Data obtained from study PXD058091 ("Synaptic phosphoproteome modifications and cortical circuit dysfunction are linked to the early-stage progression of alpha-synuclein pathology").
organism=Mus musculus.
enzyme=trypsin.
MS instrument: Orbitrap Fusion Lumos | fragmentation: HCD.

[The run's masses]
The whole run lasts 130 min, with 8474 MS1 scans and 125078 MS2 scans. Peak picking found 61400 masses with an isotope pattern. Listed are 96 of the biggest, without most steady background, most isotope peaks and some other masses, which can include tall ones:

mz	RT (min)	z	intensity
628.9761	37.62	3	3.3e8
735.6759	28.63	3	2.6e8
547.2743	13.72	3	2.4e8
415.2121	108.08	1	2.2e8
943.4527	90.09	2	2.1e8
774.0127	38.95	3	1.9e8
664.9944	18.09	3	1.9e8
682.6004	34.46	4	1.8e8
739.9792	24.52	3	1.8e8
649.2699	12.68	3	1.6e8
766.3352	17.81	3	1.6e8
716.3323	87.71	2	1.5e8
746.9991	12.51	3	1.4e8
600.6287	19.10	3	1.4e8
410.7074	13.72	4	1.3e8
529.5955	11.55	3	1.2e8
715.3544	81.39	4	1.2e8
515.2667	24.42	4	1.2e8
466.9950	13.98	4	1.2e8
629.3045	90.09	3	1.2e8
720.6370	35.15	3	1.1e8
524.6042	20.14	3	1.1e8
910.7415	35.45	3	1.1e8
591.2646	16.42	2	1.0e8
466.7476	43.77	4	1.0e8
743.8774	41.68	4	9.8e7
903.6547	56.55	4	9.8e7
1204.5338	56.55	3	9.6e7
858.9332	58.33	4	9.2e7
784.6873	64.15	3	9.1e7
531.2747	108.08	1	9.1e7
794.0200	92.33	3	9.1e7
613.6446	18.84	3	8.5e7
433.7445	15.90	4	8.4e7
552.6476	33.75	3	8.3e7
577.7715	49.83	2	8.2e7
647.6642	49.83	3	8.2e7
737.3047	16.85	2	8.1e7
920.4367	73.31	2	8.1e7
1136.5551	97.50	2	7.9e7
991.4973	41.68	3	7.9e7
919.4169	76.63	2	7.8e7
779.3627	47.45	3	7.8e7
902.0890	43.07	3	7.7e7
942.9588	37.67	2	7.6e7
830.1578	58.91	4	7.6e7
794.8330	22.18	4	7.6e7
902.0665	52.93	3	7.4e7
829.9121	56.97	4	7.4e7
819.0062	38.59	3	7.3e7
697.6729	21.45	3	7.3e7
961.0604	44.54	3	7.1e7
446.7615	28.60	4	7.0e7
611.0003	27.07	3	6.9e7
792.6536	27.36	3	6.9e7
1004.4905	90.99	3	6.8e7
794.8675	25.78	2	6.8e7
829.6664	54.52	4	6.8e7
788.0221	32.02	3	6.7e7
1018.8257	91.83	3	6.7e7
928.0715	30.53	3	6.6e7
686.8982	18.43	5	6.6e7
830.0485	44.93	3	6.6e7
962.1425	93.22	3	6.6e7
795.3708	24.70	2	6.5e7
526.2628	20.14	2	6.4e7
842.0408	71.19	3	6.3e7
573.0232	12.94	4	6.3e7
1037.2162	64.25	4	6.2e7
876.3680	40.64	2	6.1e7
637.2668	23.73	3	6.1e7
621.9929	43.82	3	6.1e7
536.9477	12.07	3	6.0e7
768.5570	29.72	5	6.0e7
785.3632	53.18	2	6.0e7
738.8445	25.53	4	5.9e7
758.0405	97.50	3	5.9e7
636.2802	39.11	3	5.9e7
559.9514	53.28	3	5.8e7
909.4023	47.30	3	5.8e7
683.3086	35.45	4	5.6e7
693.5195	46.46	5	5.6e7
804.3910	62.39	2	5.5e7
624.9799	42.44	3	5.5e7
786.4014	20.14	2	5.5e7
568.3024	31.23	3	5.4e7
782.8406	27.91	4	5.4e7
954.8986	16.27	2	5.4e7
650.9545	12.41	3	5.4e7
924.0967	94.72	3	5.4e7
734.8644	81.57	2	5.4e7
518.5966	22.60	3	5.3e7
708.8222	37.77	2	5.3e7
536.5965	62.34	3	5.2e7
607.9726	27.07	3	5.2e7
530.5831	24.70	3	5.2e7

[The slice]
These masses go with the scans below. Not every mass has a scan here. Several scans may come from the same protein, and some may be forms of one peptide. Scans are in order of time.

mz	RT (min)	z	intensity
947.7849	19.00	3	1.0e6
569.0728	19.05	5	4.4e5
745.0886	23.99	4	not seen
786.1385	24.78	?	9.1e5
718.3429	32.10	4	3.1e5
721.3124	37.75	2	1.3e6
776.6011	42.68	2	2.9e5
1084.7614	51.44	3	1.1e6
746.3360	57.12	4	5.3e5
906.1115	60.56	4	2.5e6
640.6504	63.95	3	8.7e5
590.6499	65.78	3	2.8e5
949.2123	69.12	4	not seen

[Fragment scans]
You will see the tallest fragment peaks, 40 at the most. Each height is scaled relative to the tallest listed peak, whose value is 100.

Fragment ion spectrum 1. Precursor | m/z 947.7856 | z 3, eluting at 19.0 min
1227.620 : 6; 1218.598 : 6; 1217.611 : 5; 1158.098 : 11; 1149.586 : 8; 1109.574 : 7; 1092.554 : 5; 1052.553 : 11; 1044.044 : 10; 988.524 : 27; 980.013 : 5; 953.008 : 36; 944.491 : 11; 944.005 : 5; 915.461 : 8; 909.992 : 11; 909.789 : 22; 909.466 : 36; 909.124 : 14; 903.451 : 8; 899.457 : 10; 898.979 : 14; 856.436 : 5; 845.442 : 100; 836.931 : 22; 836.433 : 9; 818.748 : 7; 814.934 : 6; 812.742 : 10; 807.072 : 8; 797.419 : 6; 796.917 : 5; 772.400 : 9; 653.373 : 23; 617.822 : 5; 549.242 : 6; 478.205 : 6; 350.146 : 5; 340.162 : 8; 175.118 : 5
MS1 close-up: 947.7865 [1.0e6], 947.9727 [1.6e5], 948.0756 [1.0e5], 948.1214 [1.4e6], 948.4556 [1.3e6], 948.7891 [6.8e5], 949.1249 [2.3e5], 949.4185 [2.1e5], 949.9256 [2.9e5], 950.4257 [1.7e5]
Call: ASGGSS(ph)PNQASKPSASLSSHNRPPVQGR
P(correct): 55%
Lower-ranked matches: AS(ph)GGSSPNQASKPSASLSSHNRPPVQGR (20%); ASGGS(ph)SPNQASKPSASLSSHNRPPVQGR (15%)
Same sequence; the site is what is uncertain.
Ion assignments for the first candidate: 845.442 is y16++; 953.008 is y18++; 988.524 is y19++; 653.373 is y6; 836.931 is y16-NH3++; 1158.098 is y22++; 1052.553 is y20++; 944.491 is y18-NH3++; 1044.044 is y20-NH3++; 836.433 is y16-H2O++; 1149.586 is y22-NH3++; 340.162 is int PNQ; 1109.574 is y21++; 797.419 is y15++ iso1; 175.118 is y1; 980.013 is y19-NH3++; 617.822 is y11++; 944.005 is y18-H2O++; 796.917 is y15++; 1217.611 is y11-NH3

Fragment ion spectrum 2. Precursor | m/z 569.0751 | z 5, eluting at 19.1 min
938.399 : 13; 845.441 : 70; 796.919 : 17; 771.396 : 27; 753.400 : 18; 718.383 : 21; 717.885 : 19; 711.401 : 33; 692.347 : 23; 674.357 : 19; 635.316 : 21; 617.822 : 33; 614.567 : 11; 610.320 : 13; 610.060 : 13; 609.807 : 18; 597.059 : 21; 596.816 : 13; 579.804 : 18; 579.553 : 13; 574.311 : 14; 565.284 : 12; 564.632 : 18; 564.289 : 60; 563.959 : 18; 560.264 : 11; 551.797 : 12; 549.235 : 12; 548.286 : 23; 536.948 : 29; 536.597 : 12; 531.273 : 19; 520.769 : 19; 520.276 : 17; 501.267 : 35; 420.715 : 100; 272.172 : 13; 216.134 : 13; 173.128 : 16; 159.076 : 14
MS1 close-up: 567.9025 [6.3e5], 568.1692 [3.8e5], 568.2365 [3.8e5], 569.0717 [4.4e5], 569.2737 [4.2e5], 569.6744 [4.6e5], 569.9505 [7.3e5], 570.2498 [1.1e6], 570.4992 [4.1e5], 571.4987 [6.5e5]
Call: ASGGSS(ph)PNQASKPSASLSSHNRPPVQGR
P(correct): 60%
Lower-ranked matches: ASGGS(ph)SPNQASKPSASLSSHNRPPVQGR (15%); ASGGSSPNQAS(ph)KPSASLSSHNRPPVQGR (10%); AS(ph)GGSSPNQASKPSASLSSHNRPPVQGR (5%)
Same sequence; the site is what is uncertain.
Ion assignments for the first candidate: 845.441 is y16++; 617.822 is y11++; 718.383 is y13++ iso1; 674.357 is y12++; 717.885 is y13++; 753.400 is y14++; 563.959 is y16+++; 796.919 is y15++; 159.076 is b2; 574.311 is y10++

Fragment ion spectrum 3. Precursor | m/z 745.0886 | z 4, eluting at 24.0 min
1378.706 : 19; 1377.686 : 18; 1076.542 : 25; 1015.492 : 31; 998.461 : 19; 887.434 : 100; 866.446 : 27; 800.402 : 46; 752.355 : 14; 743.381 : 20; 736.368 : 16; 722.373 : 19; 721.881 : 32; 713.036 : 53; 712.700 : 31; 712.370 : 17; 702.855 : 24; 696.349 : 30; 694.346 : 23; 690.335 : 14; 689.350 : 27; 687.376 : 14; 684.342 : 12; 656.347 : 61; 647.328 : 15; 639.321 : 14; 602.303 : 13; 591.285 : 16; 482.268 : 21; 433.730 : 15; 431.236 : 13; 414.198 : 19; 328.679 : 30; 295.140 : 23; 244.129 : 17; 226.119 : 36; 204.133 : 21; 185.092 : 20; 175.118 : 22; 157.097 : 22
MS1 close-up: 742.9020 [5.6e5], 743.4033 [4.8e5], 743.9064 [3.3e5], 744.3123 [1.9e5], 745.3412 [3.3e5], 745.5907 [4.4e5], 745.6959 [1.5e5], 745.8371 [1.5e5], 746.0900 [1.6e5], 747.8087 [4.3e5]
Call: SPSQQRLS(ph)PQGQQPVS(ph)PQSGSPQQQR
P(correct): 85%
Lower-ranked matches: none
Ion assignments: 887.434 is y8; 656.347 is y5; 800.402 is y7; 226.119 is int PQ; 1015.492 is y9; 328.679 is y5++; 689.350 is y13-H3PO4++; 866.446 is b8-H3PO4; 702.855 is b13-H3PO4++; 175.118 is y1; 157.097 is a2; 185.092 is b2; 743.381 is y6; 998.461 is y9-NH3; 1377.686 is y13-H3PO4; 244.129 is a3; 591.285 is y11-H3PO4++; 433.730 is b8-H3PO4++; 639.321 is y5-NH3; 431.236 is y3; 684.342 is b6

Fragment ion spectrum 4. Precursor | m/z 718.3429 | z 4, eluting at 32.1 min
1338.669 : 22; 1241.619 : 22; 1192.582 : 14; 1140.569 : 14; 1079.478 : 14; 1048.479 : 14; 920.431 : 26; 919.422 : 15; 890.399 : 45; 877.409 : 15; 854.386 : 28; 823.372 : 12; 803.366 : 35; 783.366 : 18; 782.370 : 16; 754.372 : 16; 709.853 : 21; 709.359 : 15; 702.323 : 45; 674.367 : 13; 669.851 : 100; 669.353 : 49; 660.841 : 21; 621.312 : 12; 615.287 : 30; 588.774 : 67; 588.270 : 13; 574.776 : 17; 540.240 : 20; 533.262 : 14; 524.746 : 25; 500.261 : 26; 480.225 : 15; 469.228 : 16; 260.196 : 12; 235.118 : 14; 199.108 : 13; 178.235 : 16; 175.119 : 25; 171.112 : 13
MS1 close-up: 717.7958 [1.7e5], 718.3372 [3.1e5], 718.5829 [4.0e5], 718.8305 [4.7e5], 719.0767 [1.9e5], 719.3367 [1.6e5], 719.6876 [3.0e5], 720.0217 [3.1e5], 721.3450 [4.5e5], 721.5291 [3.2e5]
Call: SASPHPHLNKS(ph)QSLTNSLSTSDTSHR via the M+1 peak
P(correct): 30%
Lower-ranked matches: SASPHPHLNKSQS(ph)LTNSLSTSDTSHR via the M+1 peak (20%); SAS(ph)PHPHLNKSQSLTNSLSTSDTSHR via the M+1 peak (15%); S(ph)ASPHPHLNKSQSLTNSLSTSDTSHR via the M+1 peak (10%)
Same sequence; the site is what is uncertain.
Ion assignments for the first candidate: 702.323 is y6; 890.399 is y8; 803.366 is y7; 615.287 is y5; 500.261 is y4; 175.119 is y1; 709.853 is y13++; 480.225 is b5

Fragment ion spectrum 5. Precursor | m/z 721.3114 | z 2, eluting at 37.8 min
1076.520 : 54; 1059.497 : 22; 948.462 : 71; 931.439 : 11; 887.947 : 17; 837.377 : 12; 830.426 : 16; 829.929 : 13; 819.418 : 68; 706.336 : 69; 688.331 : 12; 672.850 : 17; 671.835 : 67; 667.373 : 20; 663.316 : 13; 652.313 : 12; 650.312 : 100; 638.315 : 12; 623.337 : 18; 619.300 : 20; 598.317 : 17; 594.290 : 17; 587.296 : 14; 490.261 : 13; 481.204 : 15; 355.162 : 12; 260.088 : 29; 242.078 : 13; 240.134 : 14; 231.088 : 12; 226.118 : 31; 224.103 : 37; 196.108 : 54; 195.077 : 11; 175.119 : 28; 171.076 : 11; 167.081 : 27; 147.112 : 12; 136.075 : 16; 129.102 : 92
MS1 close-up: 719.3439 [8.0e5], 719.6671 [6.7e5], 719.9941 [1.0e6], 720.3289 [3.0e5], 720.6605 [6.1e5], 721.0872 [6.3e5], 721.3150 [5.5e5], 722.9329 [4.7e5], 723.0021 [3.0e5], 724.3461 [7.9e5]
Call: TS(ph)PQELSEEVSR
P(correct): 75%
Lower-ranked matches: T(ph)SPQELSEEVSR (15%)
Same sequence; the site is what is uncertain.
Ion assignments for the first candidate: 948.462 is y8; 706.336 is y6; 819.418 is y7; 1076.520 is y9; 175.119 is y1; 1059.497 is y9-NH3; 619.300 is y5; 490.261 is y4; 688.331 is y6-H2O; 638.315 is b6-H3PO4; 355.162 is int PQE; 931.439 is y8-NH3; 171.076 is b2-H3PO4

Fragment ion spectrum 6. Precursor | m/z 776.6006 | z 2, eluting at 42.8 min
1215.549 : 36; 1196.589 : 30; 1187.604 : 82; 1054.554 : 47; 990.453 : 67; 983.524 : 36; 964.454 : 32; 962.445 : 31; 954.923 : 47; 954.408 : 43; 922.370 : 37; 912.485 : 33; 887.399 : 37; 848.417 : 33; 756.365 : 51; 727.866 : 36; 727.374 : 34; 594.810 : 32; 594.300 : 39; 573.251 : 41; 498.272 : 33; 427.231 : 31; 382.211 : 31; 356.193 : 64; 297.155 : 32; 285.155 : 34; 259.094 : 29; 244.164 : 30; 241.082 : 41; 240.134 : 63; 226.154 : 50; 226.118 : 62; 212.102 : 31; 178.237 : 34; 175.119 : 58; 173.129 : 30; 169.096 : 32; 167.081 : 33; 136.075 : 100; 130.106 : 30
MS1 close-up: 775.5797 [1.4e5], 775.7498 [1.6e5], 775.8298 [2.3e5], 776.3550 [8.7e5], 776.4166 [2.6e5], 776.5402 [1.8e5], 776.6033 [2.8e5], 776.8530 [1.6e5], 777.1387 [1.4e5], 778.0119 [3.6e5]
Call: no confident match

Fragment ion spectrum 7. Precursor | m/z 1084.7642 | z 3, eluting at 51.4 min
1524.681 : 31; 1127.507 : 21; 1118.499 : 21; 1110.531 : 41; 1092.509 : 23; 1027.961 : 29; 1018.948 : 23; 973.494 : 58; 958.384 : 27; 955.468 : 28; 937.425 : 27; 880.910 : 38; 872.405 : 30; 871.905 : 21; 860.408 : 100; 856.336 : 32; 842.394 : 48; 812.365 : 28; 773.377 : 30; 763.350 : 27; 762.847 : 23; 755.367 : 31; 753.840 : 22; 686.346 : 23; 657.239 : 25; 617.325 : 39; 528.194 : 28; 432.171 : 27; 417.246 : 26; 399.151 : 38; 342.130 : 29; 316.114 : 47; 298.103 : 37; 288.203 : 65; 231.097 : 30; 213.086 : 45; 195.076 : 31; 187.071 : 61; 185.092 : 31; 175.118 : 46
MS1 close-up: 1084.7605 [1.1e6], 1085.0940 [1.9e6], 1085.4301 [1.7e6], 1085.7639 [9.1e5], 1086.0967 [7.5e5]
Call: ETEGEEQAQYMHVGS(ph)C(cam)QHLSSS(ph)AEELR
P(correct): 55%
Lower-ranked matches: ETEGEEQAQY(ph)MHVGSC(cam)QHLSSS(ph)AEELR (30%)
Same sequence; the site is what is uncertain.
Ion assignments for the first candidate: 860.408 is y8-H3PO4; 288.203 is y2; 187.071 is int EG; 973.494 is y9-H3PO4; 316.114 is int EGE; 175.118 is y1; 213.086 is b2-H2O; 617.325 is y5; 399.151 is b4-H2O; 298.103 is int EGE-H2O; 856.336 is b8-H2O; 231.097 is b2; 773.377 is y7-H3PO4; 342.130 is b3-H2O; 528.194 is b5-H2O; 958.384 is y8; 432.171 is int YMH; 417.246 is y3; 657.239 is b6-H2O; 686.346 is y6-H3PO4

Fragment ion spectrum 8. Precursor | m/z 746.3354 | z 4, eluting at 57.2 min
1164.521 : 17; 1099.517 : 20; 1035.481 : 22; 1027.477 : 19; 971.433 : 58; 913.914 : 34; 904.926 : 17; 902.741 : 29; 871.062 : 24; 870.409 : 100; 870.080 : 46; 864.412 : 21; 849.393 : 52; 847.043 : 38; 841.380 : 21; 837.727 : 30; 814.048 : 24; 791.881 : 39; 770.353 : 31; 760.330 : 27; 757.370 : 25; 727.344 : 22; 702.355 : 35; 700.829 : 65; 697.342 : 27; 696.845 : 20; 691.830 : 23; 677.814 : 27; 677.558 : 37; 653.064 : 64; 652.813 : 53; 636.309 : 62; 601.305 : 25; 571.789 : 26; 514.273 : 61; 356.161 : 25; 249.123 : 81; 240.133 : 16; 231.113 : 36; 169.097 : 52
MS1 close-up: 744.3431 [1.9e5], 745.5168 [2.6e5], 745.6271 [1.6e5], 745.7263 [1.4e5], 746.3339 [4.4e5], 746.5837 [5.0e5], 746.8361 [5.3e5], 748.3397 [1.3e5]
Call: EFPALEQKDEDS(ph)LEEDAQRAPGSGQR
P(correct): 99%
Lower-ranked matches: none
Ion assignments: 249.123 is a2; 700.829 is y13++; 636.309 is y12++; 514.273 is y10++; 971.433 is y18-H3PO4++; 169.097 is int PA; 849.393 is y16-H3PO4++; 791.881 is y15-H3PO4++; 913.914 is y17-H3PO4++; 902.741 is y24+++; 571.789 is y11++; 601.305 is y6; 356.161 is b3-H2O; 757.370 is y14++; 691.830 is y13-H2O++; 1035.481 is y19-H3PO4++; 1099.517 is y20-H3PO4++

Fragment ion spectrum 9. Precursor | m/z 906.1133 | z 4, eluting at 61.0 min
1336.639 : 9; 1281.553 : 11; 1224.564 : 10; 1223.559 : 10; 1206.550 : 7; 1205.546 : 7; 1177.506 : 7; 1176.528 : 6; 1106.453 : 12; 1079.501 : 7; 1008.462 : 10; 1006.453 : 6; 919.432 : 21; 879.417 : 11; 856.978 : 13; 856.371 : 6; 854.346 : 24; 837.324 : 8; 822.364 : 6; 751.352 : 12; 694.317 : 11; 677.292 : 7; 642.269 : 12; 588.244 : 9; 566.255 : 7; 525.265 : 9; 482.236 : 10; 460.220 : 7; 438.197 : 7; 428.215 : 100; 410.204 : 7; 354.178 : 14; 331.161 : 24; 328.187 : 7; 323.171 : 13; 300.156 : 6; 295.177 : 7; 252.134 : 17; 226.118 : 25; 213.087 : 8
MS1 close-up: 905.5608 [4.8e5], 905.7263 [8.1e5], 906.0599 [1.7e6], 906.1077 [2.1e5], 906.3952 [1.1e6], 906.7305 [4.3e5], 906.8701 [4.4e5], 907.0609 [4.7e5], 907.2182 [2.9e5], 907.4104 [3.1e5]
Call: no reliable match

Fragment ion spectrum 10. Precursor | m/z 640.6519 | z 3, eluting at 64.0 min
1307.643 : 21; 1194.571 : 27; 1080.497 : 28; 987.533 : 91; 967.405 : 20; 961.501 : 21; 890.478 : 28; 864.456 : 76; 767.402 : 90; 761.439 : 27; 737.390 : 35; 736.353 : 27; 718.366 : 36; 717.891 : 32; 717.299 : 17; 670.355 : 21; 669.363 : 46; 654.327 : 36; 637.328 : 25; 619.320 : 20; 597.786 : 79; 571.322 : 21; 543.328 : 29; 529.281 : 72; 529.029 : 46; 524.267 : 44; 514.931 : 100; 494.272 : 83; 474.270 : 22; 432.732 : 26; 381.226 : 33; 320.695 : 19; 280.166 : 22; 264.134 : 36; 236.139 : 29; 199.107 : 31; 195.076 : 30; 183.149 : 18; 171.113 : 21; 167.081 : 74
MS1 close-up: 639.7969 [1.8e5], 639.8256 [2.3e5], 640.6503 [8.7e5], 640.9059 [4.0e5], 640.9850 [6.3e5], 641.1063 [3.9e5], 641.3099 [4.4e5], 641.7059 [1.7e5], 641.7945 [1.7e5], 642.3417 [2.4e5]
Call: QAS(ph)PLGTPTPEADTTLLK
P(correct): 40%
Lower-ranked matches: QASPLGT(ph)PTPEADTTLLK (15%)
Same sequence; the site is what is uncertain.
Ion assignments for the first candidate: 987.533 is y9; 494.272 is y9++; 381.226 is y7++; 890.478 is y8; 761.439 is y7; 637.328 is b7-H3PO4; 717.299 is b7-H2O

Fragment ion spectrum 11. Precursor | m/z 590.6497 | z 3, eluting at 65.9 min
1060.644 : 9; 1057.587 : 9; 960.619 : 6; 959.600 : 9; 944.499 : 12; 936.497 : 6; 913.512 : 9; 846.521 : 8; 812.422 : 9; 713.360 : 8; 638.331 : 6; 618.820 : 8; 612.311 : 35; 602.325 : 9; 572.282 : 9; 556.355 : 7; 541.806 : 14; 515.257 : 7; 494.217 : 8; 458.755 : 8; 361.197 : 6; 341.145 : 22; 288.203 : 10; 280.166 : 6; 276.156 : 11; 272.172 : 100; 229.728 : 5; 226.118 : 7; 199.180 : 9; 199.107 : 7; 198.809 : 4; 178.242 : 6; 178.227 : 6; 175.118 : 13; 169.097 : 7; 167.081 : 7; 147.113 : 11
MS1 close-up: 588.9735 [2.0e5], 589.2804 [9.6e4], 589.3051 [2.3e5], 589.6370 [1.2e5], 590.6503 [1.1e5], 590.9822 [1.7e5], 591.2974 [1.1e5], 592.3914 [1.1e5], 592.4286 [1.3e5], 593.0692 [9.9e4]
Call: LLS(ph)PRPSLLTPAGDPR
P(correct): 80%
Lower-ranked matches: LLSPRPS(ph)LLTPAGDPR (10%)
Same sequence; the site is what is uncertain.
Ion assignments for the first candidate: 272.172 is y2; 612.311 is y6; 341.145 is int PAGD; 175.118 is y1; 944.499 is b8; 1060.644 is b10-H3PO4; 959.600 is b9-H3PO4; 1057.587 is b9; 199.180 is a2; 846.521 is b8-H3PO4; 713.360 is y7; 515.257 is y5; 199.107 is int TP; 169.097 is int PA; 226.118 is int PAG

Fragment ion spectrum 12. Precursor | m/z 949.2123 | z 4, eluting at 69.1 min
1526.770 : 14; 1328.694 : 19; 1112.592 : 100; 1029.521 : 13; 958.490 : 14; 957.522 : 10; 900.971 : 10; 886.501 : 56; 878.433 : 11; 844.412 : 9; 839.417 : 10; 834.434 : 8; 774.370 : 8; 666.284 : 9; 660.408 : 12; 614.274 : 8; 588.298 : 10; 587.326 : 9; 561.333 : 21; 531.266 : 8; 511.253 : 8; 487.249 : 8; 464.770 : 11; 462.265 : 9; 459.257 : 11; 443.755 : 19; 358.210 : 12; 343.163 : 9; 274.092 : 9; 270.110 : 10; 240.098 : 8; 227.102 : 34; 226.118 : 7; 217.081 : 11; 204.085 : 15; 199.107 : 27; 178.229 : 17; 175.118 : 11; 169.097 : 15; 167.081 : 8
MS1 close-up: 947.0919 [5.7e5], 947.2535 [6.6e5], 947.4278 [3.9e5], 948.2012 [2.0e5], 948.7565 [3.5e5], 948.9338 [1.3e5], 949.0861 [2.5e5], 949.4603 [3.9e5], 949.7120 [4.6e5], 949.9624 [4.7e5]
Call: AKEGTPGLQDS(ph)PVAASPALQGPDPTSEPEPEVVVTSR
P(correct): 55%
Lower-ranked matches: AKEGTPGLQDSPVAAS(ph)PALQGPDPTSEPEPEVVVTSR (30%)
Same sequence; the site is what is uncertain.
Ion assignments for the first candidate: 1112.592 is y10; 886.501 is y8; 227.102 is int EP; 199.107 is int TP; 561.333 is y5; 1328.694 is y12; 443.755 is y8++; 169.097 is int PA; 1526.770 is y14; 660.408 is y6; 217.081 is int SE; 459.257 is a5; 175.118 is y1; 270.110 is int GPD; 462.265 is y4; 487.249 is b5; 511.253 is int PGLQD

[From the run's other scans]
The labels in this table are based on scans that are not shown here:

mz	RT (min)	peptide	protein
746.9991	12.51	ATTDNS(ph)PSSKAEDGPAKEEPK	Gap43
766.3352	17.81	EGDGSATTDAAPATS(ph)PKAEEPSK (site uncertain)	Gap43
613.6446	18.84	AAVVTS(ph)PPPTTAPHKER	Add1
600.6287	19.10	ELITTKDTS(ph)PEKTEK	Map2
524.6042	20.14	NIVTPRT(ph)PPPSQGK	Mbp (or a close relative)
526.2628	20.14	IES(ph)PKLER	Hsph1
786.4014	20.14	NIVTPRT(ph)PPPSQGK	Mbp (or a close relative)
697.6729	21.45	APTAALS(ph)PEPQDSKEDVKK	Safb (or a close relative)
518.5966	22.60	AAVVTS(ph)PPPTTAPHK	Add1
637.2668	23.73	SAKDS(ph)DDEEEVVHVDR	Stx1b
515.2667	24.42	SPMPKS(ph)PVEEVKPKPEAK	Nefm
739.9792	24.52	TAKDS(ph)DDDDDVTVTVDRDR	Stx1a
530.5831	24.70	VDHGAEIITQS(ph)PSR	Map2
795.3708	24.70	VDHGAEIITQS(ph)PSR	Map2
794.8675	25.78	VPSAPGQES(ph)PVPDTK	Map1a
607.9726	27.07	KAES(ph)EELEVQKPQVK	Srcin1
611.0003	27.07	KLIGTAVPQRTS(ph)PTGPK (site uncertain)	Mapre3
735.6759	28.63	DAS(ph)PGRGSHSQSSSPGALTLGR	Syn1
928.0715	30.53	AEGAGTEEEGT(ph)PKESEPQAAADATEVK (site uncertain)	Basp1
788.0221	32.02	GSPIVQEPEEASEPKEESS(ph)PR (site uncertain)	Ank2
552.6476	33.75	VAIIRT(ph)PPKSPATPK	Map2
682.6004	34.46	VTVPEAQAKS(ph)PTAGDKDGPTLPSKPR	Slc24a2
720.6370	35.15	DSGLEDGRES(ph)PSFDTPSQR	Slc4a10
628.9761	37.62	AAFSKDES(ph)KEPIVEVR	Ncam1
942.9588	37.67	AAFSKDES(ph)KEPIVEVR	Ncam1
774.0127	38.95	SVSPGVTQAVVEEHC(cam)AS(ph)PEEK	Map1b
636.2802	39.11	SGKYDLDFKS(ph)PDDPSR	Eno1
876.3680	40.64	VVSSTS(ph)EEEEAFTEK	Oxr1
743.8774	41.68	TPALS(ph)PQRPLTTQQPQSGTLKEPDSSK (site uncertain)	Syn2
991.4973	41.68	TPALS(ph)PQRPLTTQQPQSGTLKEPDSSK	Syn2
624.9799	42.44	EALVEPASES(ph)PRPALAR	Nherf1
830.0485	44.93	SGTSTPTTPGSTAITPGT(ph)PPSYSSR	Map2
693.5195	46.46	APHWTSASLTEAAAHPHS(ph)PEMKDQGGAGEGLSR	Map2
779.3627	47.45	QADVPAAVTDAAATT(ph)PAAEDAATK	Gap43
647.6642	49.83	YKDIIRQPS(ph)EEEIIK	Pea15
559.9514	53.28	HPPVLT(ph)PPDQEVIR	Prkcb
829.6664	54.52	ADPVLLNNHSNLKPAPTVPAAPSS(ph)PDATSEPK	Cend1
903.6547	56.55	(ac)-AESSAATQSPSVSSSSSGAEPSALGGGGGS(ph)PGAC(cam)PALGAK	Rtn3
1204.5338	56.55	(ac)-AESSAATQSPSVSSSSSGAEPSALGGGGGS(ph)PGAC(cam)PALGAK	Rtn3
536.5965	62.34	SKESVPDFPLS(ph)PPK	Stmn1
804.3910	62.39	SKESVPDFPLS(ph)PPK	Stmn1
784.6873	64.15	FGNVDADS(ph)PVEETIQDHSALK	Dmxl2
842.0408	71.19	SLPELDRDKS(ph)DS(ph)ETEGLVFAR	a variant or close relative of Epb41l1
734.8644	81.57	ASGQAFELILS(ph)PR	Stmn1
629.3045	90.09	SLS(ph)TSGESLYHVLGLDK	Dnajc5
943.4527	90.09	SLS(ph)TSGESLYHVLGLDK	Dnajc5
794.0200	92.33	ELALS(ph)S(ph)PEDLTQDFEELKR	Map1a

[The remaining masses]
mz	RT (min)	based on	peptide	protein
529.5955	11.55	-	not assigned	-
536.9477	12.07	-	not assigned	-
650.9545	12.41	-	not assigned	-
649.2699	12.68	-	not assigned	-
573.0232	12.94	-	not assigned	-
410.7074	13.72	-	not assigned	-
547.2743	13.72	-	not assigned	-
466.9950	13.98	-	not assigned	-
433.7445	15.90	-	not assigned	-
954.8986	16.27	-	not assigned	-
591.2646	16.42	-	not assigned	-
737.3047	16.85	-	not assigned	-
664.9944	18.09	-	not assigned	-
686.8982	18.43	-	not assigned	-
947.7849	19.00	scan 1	ASGGSS(ph)PNQASKPSASLSSHNRPPVQGR (site uncertain)	Syn3
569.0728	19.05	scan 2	ASGGSS(ph)PNQASKPSASLSSHNRPPVQGR (site uncertain)	Syn3
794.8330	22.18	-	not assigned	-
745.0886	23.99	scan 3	SPSQQRLS(ph)PQGQQPVS(ph)PQSGSPQQQR	Syn3
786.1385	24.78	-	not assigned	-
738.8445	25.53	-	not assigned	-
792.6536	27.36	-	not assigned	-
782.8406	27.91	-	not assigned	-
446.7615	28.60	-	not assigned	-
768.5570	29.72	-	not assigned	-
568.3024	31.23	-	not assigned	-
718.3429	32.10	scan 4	SASPHPHLNKS(ph)QSLTNSLSTSDTSHR via the M+1 peak (only a guess)	Syn3, if the peptide is right
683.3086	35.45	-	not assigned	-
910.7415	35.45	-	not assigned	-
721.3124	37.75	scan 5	TS(ph)PQELSEEVSR (site uncertain)	Nedd4l
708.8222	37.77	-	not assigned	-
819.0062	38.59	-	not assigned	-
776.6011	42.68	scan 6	not assigned	-
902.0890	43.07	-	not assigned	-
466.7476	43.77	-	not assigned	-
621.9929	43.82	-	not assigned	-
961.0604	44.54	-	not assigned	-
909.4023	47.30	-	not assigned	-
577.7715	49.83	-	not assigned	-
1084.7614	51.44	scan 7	ETEGEEQAQYMHVGS(ph)C(cam)QHLSSS(ph)AEELR (uncertain)	Kcna3, if the peptide is right
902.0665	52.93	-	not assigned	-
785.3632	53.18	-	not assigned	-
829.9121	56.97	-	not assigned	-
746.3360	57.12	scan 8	EFPALEQKDEDS(ph)LEEDAQRAPGSGQR	Nacad
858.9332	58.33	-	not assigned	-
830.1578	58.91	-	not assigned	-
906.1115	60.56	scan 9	not assigned	-
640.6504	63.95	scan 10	QAS(ph)PLGTPTPEADTTLLK (only a guess)	Rem2, if the peptide is right
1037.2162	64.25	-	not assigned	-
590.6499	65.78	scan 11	LLS(ph)PRPSLLTPAGDPR (site uncertain)	Ncor2
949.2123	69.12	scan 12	AKEGTPGLQDS(ph)PVAASPALQGPDPTSEPEPEVVVTSR (site uncertain)	Nacad
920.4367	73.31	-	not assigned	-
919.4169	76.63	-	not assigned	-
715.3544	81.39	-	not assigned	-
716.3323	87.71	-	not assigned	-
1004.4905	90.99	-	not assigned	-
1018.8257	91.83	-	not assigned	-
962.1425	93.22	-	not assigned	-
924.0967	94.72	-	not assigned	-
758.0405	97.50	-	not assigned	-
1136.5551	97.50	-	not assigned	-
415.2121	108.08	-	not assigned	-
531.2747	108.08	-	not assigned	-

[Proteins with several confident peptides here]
- Scans 1, 2 and 3: 2 peptides of Synapsin-3 (Syn3, Q8JZP2). These scans cover residues 454-479 and 489-516 of its 579 residues. Scan 4 may belong here too.
- Scans 8 and 12: 2 peptides of NAC-alpha domain-containing protein 1 (Nacad, Q5SWP3). These scans cover residues 728-764 and 1257-1282 of its 1504 residues.